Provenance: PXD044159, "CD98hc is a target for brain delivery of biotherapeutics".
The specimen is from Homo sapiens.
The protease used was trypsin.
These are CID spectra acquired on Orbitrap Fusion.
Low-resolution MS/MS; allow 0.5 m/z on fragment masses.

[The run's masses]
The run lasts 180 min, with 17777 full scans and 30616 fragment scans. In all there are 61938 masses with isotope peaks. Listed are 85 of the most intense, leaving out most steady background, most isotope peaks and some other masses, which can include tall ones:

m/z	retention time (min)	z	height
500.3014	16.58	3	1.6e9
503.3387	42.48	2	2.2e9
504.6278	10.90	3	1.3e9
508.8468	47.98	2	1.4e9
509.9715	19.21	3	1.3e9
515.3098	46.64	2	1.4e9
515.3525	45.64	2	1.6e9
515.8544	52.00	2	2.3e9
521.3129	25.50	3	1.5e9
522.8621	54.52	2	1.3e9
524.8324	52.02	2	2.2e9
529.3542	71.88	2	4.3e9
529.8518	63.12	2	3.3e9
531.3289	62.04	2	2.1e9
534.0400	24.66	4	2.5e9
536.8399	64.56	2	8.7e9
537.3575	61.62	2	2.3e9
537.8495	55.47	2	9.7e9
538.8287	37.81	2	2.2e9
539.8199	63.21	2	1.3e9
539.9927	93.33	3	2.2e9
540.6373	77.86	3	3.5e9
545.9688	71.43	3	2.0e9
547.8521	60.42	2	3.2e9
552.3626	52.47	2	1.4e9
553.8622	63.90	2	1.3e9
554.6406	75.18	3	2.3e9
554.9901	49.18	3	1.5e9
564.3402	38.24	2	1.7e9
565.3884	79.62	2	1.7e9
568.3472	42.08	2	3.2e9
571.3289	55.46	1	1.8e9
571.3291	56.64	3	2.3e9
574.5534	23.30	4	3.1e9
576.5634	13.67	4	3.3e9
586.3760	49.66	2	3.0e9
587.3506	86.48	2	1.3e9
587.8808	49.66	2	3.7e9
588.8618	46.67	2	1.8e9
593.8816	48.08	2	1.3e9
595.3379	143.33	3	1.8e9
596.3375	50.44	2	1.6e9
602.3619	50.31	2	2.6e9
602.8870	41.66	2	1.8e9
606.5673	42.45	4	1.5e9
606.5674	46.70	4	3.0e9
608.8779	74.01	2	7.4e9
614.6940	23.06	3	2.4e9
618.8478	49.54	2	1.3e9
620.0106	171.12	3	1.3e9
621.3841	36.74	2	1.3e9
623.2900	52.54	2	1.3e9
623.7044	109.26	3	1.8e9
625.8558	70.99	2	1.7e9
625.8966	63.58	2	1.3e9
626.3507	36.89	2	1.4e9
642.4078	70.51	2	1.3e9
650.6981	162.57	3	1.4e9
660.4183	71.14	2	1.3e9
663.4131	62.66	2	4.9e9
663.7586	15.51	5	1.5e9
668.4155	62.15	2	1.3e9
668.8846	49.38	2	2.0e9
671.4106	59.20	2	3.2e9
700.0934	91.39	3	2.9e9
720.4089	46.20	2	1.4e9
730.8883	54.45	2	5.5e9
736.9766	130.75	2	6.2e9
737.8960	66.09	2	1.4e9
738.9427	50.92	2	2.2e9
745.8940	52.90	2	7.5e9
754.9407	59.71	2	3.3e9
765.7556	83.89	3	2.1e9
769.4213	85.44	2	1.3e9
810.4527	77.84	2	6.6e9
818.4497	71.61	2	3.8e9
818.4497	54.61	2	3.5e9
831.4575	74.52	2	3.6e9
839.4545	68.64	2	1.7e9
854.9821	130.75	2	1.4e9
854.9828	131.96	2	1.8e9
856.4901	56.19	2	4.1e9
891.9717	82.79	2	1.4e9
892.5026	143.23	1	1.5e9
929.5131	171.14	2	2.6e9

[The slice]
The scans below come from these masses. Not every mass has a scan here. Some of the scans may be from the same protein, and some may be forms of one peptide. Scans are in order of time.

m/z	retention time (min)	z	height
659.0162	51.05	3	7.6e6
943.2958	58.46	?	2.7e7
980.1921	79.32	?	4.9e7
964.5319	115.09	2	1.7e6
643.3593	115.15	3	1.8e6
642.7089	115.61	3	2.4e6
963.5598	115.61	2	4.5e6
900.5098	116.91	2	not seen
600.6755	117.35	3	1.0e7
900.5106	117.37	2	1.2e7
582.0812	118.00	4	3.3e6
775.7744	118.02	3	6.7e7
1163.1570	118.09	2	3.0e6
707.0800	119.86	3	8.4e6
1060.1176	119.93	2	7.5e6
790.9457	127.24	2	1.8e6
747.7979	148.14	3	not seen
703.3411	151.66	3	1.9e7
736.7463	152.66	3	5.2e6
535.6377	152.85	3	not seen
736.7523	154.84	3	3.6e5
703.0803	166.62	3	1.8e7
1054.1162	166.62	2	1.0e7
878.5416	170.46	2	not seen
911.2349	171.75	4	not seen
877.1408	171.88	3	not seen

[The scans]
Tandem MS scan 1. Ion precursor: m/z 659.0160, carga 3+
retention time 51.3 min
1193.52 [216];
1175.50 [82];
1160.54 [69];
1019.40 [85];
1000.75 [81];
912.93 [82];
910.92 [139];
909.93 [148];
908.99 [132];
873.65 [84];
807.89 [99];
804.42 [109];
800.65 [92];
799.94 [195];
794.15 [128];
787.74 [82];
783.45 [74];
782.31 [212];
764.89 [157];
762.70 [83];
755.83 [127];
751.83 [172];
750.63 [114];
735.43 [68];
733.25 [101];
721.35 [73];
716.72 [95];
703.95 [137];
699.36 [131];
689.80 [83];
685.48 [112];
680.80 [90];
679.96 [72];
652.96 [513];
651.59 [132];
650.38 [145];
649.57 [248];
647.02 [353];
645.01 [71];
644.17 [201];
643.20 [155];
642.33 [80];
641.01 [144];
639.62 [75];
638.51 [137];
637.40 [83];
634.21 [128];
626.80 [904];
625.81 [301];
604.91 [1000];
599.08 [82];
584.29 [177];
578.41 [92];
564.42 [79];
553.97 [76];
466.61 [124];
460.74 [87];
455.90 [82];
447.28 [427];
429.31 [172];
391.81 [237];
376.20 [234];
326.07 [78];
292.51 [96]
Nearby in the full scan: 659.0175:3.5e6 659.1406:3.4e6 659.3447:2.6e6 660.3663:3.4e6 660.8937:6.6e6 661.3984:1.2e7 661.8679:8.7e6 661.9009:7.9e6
Peptide call: [+229.1629]-FYYTAGSSSPTHAK[+229.1629]
Reliability: very strong
Peak identities: y1 376.20; y2 447.28; b8²⁺ 553.97; y3 584.29; precursor-H2O³⁺ 652.96; y4 685.48; b12-H2O²⁺ 755.83; b12²⁺ 764.89; y5 782.31; y5 13C 783.45; y13²⁺ 799.94; b13²⁺ 800.65; b4 804.42; b7 1019.40; b9-H2O 1175.50; b9 1193.52

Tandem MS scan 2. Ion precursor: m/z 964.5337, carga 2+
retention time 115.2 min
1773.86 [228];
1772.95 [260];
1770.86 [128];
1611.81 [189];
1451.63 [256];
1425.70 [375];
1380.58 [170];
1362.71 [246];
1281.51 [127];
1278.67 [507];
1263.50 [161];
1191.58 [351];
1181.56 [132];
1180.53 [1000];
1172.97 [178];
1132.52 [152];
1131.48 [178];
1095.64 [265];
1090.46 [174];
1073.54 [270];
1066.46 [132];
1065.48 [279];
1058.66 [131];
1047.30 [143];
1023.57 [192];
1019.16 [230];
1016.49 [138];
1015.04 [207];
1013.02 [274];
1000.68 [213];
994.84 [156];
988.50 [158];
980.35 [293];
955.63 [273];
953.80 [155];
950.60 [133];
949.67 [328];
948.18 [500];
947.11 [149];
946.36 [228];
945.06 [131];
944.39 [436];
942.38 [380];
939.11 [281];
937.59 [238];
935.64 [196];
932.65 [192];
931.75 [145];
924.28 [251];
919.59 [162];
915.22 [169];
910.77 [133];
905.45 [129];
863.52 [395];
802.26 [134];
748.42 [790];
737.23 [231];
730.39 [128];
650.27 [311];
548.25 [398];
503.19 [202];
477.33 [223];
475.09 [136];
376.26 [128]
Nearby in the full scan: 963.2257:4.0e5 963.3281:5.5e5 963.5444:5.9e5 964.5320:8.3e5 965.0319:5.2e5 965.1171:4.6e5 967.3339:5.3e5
Peptide call: [+229.1629]-SWFSTQVDTVATK[+229.1629]
Reliability: very strong
Peak identities: y1 376.26; a2 475.09; y2 477.33; b2 503.19; y3 548.25; b3 650.27; y5-H2O 730.39; b4 737.23; y5 748.42; y6 863.52; precursor-H2O²⁺ 955.63; b7 1065.48; b7 13C 1066.46; y8-NH3 1073.54; y8 1090.46; b8 1180.53; b8 13C 1181.56; y9 1191.58; b9-H2O 1263.50; y10 1278.67; b9 1281.51; b10-H2O 1362.71; b10 1380.58; y11 1425.70; b11 1451.63; y12 1611.81

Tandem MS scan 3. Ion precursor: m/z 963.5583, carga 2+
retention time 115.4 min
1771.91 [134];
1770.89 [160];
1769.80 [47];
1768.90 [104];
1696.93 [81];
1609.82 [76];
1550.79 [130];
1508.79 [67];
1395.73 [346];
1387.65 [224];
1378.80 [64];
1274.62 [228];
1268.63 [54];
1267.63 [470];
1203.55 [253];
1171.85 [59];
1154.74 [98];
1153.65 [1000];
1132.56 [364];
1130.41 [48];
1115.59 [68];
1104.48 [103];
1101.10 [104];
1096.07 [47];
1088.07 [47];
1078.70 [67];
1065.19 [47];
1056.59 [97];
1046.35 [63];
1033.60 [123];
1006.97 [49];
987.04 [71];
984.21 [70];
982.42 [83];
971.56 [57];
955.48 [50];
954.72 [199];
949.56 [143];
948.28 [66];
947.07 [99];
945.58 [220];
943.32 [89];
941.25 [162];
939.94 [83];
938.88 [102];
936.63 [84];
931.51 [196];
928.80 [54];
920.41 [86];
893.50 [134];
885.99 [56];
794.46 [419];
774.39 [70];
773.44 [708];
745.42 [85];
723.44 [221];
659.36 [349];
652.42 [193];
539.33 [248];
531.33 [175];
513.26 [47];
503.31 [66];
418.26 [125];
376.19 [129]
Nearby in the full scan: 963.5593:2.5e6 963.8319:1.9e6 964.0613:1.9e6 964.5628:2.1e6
Peptide call: [+229.1629]-STIQNPYVAALYK[+229.1629]
Reliability: very strong
Peak identities: y1 376.19; b2 418.26; a3 503.31; b3-H2O 513.26; b3 531.33; y2 539.33; y3 652.42; b4 659.36; y4 723.44; a5 745.42; b5 773.44; b5 13C 774.39; y5 794.46; y6 893.50; precursor-H2O²⁺ 954.72; b7 1033.60; y7 1056.59; b8-NH3 1115.59; b8 1132.56; y8 1153.65; y8 13C 1154.74; b9 1203.55; y9 1267.63; y9 13C 1268.63; b10 1274.62; y10-NH3 1378.80; b11 1387.65; y10 1395.73; y11 1508.79; b12 1550.79; y12 1609.82

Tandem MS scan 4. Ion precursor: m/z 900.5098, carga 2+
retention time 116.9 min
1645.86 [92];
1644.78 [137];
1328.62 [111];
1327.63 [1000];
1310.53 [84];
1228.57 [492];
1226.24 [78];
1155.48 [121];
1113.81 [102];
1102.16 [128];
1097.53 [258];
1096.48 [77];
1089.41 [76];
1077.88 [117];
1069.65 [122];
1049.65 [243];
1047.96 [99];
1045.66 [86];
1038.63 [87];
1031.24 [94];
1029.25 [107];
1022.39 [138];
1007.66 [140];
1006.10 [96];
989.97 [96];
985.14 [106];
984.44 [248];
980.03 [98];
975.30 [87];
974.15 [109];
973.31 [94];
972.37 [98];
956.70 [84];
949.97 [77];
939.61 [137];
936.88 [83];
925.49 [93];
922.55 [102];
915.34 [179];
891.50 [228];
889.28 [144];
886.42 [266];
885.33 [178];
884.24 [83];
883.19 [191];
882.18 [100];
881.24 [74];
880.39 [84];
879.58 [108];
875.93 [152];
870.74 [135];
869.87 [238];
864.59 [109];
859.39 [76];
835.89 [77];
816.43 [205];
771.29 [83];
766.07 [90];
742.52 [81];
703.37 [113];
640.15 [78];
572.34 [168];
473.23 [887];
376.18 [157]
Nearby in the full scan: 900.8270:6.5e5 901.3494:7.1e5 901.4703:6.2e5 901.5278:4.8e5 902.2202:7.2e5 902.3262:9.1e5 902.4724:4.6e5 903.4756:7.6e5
Peptide call: [+229.1629]-TYNYNVLMVPK[+229.1629]
Reliability: very strong
Peak identities: y1 376.18; y2 473.23; y3 572.34; y4 703.37; b4 771.29; y5 816.43; b5 885.33; precursor-H2O²⁺ 891.50; b6 984.44; b7 1097.53; b8 1228.57; b9-NH3 1310.53; b9 1327.63; b9 13C 1328.62

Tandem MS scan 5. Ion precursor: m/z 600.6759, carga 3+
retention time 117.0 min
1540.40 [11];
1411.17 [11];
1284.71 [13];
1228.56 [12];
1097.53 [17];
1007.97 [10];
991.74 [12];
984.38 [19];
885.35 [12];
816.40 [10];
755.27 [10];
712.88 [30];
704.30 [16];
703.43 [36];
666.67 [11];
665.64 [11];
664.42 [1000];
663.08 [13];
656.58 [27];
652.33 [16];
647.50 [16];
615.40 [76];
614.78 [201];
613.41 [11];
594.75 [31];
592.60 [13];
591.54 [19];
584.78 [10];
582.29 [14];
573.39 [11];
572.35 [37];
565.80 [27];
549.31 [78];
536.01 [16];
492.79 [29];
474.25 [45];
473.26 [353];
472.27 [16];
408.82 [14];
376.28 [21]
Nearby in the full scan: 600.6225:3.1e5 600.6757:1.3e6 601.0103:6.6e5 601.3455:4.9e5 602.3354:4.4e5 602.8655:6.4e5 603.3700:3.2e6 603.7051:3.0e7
Same neutral mass as scan 4, in a different charge state and at about the same time. The peaks in common include scan 4's b5, b7, b8, y1, y2, y3 and y4.
Peptide call: [+229.1629]-TYNYNVLMVPK[+229.1629]
Reliability: very strong
Peak identities: y1 376.28; y2 473.26; y2 13C 474.25; b6²⁺ 492.79; b7²⁺ 549.31; y3 572.35; y3 13C 573.39; precursor-H2O³⁺ 594.75; b8²⁺ 614.78; b9²⁺ 664.42; y4 703.43; y4 13C 704.30; b10²⁺ 712.88; b5 885.35; b7 1097.53; b8 1228.56

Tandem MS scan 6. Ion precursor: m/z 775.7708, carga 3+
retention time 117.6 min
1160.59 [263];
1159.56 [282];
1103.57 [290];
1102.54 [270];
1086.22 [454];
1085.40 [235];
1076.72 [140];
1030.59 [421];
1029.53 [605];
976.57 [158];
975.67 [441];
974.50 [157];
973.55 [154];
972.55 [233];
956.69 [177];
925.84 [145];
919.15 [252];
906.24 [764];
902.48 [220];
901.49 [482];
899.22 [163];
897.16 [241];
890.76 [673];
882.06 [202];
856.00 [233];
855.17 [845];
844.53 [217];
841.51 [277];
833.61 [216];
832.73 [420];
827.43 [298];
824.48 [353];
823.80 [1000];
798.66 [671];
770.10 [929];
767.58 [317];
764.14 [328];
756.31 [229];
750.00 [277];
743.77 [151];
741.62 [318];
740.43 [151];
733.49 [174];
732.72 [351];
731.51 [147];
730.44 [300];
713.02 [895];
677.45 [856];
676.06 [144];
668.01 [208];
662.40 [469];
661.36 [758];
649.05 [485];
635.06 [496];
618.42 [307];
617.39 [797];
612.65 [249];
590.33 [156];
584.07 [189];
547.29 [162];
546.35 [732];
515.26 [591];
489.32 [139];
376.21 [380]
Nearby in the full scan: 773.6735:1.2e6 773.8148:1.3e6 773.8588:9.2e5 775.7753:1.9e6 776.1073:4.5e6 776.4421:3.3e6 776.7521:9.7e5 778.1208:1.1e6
Peptide call: [+229.1629]-IGDLQAFQGHGAGNLAGLK[+229.1629]
Reliability: very strong
Peak identities: y1 376.21; y2 489.32; b3 or y9²⁺ 515.26; y3 546.35; y3 13C 547.29; y10²⁺ 584.07; y11²⁺ 612.65; y4 617.39; y4 13C 618.42; b10²⁺ 649.05; b11²⁺ 677.45; b12²⁺ 713.02; y5 730.44; y5 13C 731.51; b13²⁺ 741.62; y13²⁺ 750.00; b5 756.31; precursor-H2O³⁺ 770.10; b14²⁺ 798.66; b6 827.43; y6 844.53; b15²⁺ 855.17; b16²⁺ 890.76; y7 901.49; y7 13C 902.48; y16²⁺ 906.24; b17²⁺ 919.15; y8 972.55; y8 13C 973.55; b7 974.50; b18²⁺ 975.67; y9 1029.53; y9 13C 1030.59; b8 1102.54; b9 1159.56

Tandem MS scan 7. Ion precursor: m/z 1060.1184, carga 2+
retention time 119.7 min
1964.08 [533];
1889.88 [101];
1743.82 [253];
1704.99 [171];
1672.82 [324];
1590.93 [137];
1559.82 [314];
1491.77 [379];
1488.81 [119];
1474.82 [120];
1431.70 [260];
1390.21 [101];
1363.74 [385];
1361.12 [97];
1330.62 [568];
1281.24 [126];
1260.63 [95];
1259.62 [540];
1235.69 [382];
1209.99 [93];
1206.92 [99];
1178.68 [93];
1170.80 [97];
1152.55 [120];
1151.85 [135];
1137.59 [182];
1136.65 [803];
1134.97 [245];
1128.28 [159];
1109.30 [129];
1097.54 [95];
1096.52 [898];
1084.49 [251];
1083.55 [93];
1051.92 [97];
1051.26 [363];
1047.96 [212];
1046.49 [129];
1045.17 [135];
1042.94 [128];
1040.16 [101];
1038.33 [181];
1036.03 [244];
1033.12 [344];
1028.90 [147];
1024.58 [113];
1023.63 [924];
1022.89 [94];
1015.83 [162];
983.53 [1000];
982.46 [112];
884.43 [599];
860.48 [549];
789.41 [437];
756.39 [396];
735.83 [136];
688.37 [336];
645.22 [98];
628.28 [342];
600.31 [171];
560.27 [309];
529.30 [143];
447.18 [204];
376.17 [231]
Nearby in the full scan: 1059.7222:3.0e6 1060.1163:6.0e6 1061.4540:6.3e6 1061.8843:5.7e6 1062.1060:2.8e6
Peptide call: [+229.1629]-GQNVQQVIYATGALAK[+229.1629]
Reliability: very strong
Peak identities: y1 376.17; y2 447.18; b3 529.30; y3 560.27; a4 600.31; b4 628.28; y5 688.37; b5 756.39; y6 789.41; y7 860.48; b6 884.43; b7 983.53; y8 1023.63; y8 13C 1024.58; precursor-H2O²⁺ 1051.26; b8 1096.52; b8 13C 1097.54; y9 1136.65; y9 13C 1137.59; y10 1235.69; b9 1259.62; b9 13C 1260.63; b10 1330.62; y11 1363.74; b11 1431.70; y12-NH3 1474.82; b12 1488.81; y12 1491.77; b13 1559.82; y13 1590.93; b14 1672.82; y14 1704.99; b15 1743.82

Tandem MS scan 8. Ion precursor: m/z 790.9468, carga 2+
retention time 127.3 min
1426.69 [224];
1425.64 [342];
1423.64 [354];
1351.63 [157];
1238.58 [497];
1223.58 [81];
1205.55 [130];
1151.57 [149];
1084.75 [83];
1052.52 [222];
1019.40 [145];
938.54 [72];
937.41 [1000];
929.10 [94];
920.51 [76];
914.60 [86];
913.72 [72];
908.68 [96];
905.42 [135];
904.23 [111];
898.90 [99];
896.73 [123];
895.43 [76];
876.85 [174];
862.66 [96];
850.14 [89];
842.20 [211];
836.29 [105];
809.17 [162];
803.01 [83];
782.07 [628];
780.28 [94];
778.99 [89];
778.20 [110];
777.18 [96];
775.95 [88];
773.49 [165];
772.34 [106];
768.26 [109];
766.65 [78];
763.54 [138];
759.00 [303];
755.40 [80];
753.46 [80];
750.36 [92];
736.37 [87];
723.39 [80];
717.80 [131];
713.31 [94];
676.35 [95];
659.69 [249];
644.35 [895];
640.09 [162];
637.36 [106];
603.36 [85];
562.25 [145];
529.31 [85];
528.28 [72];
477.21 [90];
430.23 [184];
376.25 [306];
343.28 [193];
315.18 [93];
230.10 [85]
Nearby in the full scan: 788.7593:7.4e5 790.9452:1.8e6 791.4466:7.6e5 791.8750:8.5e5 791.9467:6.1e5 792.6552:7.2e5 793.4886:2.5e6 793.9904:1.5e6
Peptide call: [+229.1629]-LSVDFNNWK[+229.1629]
Reliability: very strong
Peak identities: a1 315.18; b1 343.28; y1 376.25; b2 430.23; b3 529.31; y2 562.25; b4 644.35; y3 676.35; y4-H2O 772.34; precursor-H2O²⁺ 782.07; b6 905.42; y5-NH3 920.51; y5 937.41; y5 13C 938.54; b7 1019.40; y6 1052.52; y7 1151.57; b8 1205.55; y8 1238.58

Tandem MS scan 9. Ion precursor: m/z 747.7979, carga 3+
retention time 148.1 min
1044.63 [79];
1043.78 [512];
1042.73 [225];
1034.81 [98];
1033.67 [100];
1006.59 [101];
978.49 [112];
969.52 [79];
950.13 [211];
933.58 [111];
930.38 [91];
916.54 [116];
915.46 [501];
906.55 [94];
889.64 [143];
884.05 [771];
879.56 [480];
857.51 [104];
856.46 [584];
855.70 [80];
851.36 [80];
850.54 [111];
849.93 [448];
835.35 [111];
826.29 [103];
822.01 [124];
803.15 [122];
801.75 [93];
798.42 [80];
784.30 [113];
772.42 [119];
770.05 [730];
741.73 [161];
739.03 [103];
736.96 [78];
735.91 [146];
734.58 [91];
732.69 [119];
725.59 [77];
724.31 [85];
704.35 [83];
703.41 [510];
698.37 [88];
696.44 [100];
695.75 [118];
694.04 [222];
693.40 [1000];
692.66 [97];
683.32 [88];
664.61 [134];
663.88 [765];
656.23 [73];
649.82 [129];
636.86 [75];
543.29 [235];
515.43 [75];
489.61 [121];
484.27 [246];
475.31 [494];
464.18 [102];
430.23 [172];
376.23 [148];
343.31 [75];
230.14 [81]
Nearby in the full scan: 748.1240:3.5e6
Peptide call: [+229.1629]-LSLPTDLK[+229.1629]PDLDVK[+229.1629]
Reliability: strong
Peak identities: b1 343.31; y1 376.23; b2 430.23; y2 475.31; a3 515.43; b3 543.29; y7²⁺ 636.86; b8²⁺ 663.88; y8²⁺ 693.40; y4 703.41; y4 13C 704.35; b10²⁺ 770.05; y10²⁺ 801.75; y11²⁺ 849.93; b6 856.46; b6 13C 857.51; b12²⁺ 884.05; y12²⁺ 906.55; y6 915.46; y6 13C 916.54; b13²⁺ 933.58; y13²⁺ 950.13; b7 969.52

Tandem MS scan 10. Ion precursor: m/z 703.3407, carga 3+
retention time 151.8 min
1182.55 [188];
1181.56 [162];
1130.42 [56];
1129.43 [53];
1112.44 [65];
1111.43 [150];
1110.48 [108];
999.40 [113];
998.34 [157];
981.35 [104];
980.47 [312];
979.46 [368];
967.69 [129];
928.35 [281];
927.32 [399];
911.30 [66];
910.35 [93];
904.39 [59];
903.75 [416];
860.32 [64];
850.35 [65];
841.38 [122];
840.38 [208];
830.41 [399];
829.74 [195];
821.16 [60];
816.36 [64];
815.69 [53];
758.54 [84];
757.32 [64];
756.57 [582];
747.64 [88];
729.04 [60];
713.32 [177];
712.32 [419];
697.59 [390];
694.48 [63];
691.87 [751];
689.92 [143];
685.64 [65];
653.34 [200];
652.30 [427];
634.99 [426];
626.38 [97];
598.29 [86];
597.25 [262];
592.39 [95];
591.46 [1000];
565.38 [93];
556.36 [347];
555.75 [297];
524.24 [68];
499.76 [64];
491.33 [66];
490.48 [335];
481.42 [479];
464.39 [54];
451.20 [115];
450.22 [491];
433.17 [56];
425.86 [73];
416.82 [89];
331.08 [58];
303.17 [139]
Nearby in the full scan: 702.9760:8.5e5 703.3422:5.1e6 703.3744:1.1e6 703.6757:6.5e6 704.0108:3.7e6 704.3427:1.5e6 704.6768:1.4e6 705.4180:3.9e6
Peptide call: [+229.1629]-FFQPTEMASQDFFQR
Reliability: very strong
Peak identities: y2 303.17; y3-NH3 433.17; y3 450.22; y3 13C 451.20; y7²⁺ 464.39; y8²⁺ 499.76; b2 524.24; b7²⁺ 555.75; y9²⁺ 565.38; b8²⁺ 591.46; y4 597.25; y4 13C 598.29; b9²⁺ 634.99; b3 652.30; b3 13C 653.34; b10-H2O²⁺ 689.92; precursor-H2O³⁺ 697.59; y5 712.32; y5 13C 713.32; y12²⁺ 729.04; b11²⁺ 756.57; b12²⁺ 829.74; y6 840.38; y6 13C 841.38; b5 850.35; b13²⁺ 903.75; y7-NH3 910.35; y7-NH3 13C 911.30; y7 927.32; y7 13C 928.35; b14²⁺ 967.69; b6 979.46; y8 998.34; y8 13C 999.40; b7 1110.48; y9-H2O 1111.43; y9 1129.43; b8 1181.56

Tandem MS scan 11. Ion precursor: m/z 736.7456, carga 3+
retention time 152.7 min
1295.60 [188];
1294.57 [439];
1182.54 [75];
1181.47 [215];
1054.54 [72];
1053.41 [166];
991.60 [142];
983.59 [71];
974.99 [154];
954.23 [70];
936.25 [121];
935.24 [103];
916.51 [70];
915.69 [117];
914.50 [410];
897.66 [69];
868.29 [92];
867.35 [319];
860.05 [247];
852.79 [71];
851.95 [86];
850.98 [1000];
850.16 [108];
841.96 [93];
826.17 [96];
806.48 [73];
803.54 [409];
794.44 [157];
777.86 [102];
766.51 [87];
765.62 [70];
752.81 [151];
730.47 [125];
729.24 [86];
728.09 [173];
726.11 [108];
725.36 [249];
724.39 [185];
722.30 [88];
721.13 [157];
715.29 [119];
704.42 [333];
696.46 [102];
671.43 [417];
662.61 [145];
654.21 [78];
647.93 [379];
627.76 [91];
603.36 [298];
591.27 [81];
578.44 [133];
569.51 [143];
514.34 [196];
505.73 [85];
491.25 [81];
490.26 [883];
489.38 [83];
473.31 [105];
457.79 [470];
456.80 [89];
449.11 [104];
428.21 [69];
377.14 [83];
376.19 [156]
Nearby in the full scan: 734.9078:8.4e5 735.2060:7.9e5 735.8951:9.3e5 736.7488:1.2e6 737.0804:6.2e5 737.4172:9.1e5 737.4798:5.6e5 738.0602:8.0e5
Peptide call: YGGTFQNVSVQLPITLNK[+229.1629]
Reliability: very strong
Peak identities: y1 376.19; y6²⁺ 457.79; y2 490.26; y2 13C 491.25; y7²⁺ 514.34; y8²⁺ 578.44; b11²⁺ 591.27; y3 603.36; y9²⁺ 627.76; b12²⁺ 647.93; b6 654.21; y10²⁺ 671.43; b13²⁺ 696.46; y4 704.42; y11²⁺ 721.13; b14²⁺ 752.81; y12²⁺ 777.86; b15-H2O²⁺ 794.44; b15²⁺ 803.54; y13²⁺ 841.96; b16-H2O²⁺ 850.98; b16²⁺ 860.05; b8 867.35; b8 13C 868.29; y6 914.50; b9 954.23; b10 1053.41; b10 13C 1054.54; b11 1181.47; b11 13C 1182.54; b12 1294.57; b12 13C 1295.60

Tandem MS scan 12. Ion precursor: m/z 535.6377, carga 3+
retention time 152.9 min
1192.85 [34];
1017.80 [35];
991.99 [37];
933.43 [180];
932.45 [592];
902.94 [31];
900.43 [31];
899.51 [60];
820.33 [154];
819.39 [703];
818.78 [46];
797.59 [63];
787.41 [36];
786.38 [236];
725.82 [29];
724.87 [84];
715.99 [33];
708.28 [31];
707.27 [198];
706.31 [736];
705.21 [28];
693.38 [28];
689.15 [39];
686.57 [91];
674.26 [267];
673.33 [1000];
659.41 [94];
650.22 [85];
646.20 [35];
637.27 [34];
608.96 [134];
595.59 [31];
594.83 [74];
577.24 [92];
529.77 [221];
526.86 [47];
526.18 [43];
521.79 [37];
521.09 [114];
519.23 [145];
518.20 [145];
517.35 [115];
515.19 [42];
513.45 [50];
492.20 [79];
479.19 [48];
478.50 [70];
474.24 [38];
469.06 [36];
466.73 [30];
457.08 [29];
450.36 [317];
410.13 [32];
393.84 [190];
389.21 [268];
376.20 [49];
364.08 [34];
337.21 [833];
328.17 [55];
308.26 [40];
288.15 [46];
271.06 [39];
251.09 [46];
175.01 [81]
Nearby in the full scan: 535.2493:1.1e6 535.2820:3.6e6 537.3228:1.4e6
Peptide call: [+229.1629]-EFAEILHFTLR
Reliability: very strong
Peak identities: y1 175.01; y2 288.15; y5-H2O²⁺ 328.17; y5²⁺ 337.21; y3 389.21; y6²⁺ 393.84; y7²⁺ 450.36; b6²⁺ 466.73; y4-H2O 518.20; y4-NH3 519.23; precursor-H2O³⁺ 529.77; b3 577.24; b8²⁺ 608.96; b9-H2O²⁺ 650.22; b9²⁺ 659.41; y5 673.33; y5 13C 674.26; b4 706.31; b4 13C 707.27; b10²⁺ 715.99; y6 786.38; y6 13C 787.41; b5 819.39; b5 13C 820.33; y7 899.51; y7 13C 900.43; b6 932.45; b6 13C 933.43

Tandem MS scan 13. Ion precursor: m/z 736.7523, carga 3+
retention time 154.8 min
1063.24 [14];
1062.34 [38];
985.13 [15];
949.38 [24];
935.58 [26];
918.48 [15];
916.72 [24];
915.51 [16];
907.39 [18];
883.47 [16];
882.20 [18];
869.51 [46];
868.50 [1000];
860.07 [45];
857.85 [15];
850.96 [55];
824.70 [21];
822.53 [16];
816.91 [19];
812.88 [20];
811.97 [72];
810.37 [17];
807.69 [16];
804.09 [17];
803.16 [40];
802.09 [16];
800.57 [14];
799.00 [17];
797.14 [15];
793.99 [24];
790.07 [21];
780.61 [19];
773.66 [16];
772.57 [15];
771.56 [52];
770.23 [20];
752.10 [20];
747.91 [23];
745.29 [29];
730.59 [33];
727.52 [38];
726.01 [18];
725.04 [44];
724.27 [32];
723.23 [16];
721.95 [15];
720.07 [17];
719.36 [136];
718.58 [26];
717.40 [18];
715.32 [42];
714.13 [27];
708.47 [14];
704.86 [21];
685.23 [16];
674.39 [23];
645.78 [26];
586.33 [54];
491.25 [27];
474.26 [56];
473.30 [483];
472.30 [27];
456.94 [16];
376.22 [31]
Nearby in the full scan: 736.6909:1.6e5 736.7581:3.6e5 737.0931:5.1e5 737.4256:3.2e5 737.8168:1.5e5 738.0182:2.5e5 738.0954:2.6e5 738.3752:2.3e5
Peptide call: [+229.1629]-ETATIGFINNFGQIPK[+229.1629]
Reliability: very strong
Peak identities: y1 376.22; y2 473.30; y2 13C 474.26; y3 586.33; b10²⁺ 645.78; b11²⁺ 719.36; b5 745.29; b12²⁺ 747.91; y5 771.56; y5 13C 772.57; b13²⁺ 811.97; b14²⁺ 868.50; b7 949.38

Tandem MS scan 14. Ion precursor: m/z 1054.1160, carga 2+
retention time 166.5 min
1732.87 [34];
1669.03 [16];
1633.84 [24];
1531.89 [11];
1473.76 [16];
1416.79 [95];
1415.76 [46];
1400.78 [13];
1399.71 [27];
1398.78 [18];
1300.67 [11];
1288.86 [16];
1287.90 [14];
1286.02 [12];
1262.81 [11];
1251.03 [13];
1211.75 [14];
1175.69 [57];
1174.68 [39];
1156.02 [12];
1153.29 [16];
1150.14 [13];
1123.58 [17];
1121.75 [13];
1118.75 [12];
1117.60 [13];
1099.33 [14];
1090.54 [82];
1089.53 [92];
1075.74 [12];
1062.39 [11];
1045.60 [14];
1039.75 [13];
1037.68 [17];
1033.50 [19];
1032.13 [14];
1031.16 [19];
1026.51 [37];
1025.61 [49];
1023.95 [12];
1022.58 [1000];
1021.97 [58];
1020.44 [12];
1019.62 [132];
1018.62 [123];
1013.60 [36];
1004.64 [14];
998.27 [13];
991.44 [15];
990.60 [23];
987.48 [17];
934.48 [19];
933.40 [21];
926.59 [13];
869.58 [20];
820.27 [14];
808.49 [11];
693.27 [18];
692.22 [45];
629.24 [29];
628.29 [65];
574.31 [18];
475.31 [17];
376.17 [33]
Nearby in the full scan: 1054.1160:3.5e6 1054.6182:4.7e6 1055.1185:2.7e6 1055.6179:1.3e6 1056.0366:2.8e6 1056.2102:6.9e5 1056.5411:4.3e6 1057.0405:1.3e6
Peptide call: [+229.1629]-SM[+15.9949]LDQLGVPLYAVVK[+229.1629]
Reliability: very strong
Peak identities: y1 376.17; y2 475.31; y4-NH3 628.29; y4-NH3 13C 629.24; b4 692.22; b4 13C 693.27; y5 808.49; b6 933.40; b7 990.60; b7 13C 991.44; y7 1018.62; b8 1089.53; y9 1174.68; y11 1415.76

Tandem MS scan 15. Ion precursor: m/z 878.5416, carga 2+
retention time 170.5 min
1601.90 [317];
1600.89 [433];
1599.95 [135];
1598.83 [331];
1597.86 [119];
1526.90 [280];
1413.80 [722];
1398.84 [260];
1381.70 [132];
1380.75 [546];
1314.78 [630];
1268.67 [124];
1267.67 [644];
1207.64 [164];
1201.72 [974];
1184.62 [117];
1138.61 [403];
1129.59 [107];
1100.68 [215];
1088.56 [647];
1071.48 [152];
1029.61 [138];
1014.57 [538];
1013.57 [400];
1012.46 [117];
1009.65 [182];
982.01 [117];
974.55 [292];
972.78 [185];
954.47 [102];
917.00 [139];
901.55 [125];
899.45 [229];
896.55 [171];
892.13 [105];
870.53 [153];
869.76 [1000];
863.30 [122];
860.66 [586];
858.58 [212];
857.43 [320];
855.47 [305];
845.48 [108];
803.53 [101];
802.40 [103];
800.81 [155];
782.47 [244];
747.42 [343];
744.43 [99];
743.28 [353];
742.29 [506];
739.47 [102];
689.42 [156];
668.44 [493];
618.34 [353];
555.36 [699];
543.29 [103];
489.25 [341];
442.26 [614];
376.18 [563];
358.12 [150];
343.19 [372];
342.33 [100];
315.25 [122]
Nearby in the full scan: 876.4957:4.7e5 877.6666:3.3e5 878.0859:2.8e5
Peptide call: [+229.1629]-QANIAQVLAELK[+229.1629]
Reliability: very strong
Peak identities: b1 358.12; y1 376.18; y2 489.25; b3 543.29; y3 618.34; y4 689.42; y5 802.40; b6 855.47; precursor-H2O²⁺ 869.76; y6 901.55; b7 954.47; y7 1029.61; y8 1100.68; b9 1138.61; b10 1267.67; b10 13C 1268.67; b11 1380.75; b11 13C 1381.70; y11 1398.84

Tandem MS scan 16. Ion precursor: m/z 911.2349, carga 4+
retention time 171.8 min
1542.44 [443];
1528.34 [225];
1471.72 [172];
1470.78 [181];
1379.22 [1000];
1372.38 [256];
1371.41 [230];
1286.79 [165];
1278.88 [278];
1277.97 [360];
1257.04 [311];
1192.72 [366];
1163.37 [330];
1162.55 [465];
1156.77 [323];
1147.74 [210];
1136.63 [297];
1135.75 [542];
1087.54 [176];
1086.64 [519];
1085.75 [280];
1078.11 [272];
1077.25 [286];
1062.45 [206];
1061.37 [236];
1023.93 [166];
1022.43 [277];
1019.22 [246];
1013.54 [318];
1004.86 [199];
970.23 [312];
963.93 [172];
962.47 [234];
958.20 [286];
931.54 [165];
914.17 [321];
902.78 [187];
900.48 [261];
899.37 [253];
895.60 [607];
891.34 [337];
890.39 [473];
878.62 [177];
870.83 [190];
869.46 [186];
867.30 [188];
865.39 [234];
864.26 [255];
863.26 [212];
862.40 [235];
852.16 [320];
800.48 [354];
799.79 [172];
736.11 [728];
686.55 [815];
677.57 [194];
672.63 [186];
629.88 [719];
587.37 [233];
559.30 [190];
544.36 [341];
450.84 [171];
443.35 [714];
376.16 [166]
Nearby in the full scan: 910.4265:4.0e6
Peptide call: [+229.1629]-K[+229.1629]PSETQELVQ[+0.9840]QVLSLATQDSDNPDLRDR
Reliability: very weak
Competing matches: [+229.1629]-K[+229.1629]PSETQELVQQ[+0.9840]VLSLATQDSDNPDLRDR (very weak); [+229.1629]-K[+229.1629]PSETQELVQQVLSLATQ[+0.9840]DSDNPDLRDR (very weak)
Peak identities for the leading candidate: y7²⁺ 443.35; b4²⁺ 450.84; y9²⁺ 544.36; y4 559.30; b1 587.37; b7²⁺ 629.88; b8²⁺ 686.55; b9²⁺ 736.11; b10²⁺ 800.48; y15²⁺ 852.16; b4 900.48; b12²⁺ 914.17; y17²⁺ or y25³⁺ 958.20; y27³⁺ 1019.22; y18²⁺ 1022.43; y19²⁺ 1086.64; b17-H2O²⁺ 1147.74; b17²⁺ or b27³⁺ 1156.77; y21²⁺ 1192.72; y22²⁺ 1257.04; b19²⁺ 1277.97; b21²⁺ 1379.22; b9 1470.78; b9 13C 1471.72; y27²⁺ 1528.34; b24²⁺ 1542.44

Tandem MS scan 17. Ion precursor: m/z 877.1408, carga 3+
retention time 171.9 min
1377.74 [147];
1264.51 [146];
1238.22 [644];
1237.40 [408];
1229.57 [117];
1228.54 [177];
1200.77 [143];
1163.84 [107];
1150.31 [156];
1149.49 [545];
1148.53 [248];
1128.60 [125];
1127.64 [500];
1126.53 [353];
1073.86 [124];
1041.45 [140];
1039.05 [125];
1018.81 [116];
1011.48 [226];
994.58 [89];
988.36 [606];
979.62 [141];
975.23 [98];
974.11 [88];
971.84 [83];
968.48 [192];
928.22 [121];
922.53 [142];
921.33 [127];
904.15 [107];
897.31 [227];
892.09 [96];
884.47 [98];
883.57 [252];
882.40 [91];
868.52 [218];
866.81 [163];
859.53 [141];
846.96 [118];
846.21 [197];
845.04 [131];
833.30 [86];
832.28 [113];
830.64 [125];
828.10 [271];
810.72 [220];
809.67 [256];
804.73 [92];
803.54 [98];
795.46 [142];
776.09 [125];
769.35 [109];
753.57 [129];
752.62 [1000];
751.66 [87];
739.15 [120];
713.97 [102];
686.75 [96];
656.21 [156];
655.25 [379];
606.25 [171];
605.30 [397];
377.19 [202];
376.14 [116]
Peptide call: [+229.1629]-FYDNIEDMIGYRPPSLIK[+229.1629]
Reliability: very strong
Peak identities: b1 377.19; b3 655.25; b3 13C 656.21; y11²⁺ 752.62; b4 769.35; b5 882.40; y6 883.57; y6 13C 884.47; y15²⁺ 988.36; b6 1011.48; b7 1126.53

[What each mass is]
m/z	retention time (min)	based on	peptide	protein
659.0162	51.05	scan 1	[+229.1629]-FYYTAGSSSPTHAK[+229.1629]	CLDN11
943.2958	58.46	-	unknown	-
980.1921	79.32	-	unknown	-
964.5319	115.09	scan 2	[+229.1629]-SWFSTQVDTVATK[+229.1629]	SLC3A2
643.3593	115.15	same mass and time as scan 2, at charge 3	[+229.1629]-SWFSTQVDTVATK[+229.1629]	SLC3A2
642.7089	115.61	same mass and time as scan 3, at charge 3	[+229.1629]-STIQNPYVAALYK[+229.1629]	PLPP3
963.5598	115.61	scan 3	[+229.1629]-STIQNPYVAALYK[+229.1629]	PLPP3
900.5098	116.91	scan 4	[+229.1629]-TYNYNVLMVPK[+229.1629]	SLC4A1
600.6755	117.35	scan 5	[+229.1629]-TYNYNVLMVPK[+229.1629]	SLC4A1
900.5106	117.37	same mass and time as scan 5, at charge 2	[+229.1629]-TYNYNVLMVPK[+229.1629]	SLC4A1
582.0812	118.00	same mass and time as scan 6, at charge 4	[+229.1629]-IGDLQAFQGHGAGNLAGLK[+229.1629]	SLC3A2
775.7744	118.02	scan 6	[+229.1629]-IGDLQAFQGHGAGNLAGLK[+229.1629]	SLC3A2
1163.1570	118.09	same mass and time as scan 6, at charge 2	[+229.1629]-IGDLQAFQGHGAGNLAGLK[+229.1629]	SLC3A2
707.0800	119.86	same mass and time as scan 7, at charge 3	[+229.1629]-GQNVQQVIYATGALAK[+229.1629]	MYH7
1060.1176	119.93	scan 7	[+229.1629]-GQNVQQVIYATGALAK[+229.1629]	MYH7
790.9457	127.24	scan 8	[+229.1629]-LSVDFNNWK[+229.1629]	PTGES3
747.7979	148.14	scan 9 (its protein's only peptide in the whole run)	[+229.1629]-LSLPTDLK[+229.1629]PDLDVK[+229.1629]	STXBP5 (rests on one peptide)
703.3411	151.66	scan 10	[+229.1629]-FFQPTEMASQDFFQR	AP2A2
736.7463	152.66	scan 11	YGGTFQNVSVQLPITLNK[+229.1629]	AP2A2
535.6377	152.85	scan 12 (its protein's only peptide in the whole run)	[+229.1629]-EFAEILHFTLR	CYRIA (rests on one peptide)
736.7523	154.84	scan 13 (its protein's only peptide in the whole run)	[+229.1629]-ETATIGFINNFGQIPK[+229.1629]	WDFY3 (rests on one peptide)
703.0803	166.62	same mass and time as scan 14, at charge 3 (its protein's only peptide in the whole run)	[+229.1629]-SM[+15.9949]LDQLGVPLYAVVK[+229.1629]	PRXL2A (rests on one peptide)
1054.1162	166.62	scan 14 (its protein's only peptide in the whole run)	[+229.1629]-SM[+15.9949]LDQLGVPLYAVVK[+229.1629]	PRXL2A (rests on one peptide)
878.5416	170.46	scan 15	[+229.1629]-QANIAQVLAELK[+229.1629]	AP2B1 (or a close relative)
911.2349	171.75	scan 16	[+229.1629]-K[+229.1629]PSETQELVQ[+0.9840]QVLSLATQDSDNPDLRDR (site uncertain)	AP2B1
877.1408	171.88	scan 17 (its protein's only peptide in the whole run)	[+229.1629]-FYDNIEDMIGYRPPSLIK[+229.1629]	SLC6A11 (rests on one peptide)

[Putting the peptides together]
- Scans 2 and 6: 2 peptides of Amino acid transporter heavy chain SLC3A2 (SLC3A2, P08195). These scans cover residues 227-245 and 317-329 of its 630 residues.
- Scans 10 and 11: 2 peptides of AP-2 complex subunit alpha-2 (AP2A2, O94973). These scans cover residues 808-840 of its 939 residues.
- Scans 15 and 16: 2 peptides of AP-2 complex subunit beta (AP2B1, P63010). These scans cover residues 348-359 and 495-522 of its 937 residues. 1 of the peptides could also come from a close relative.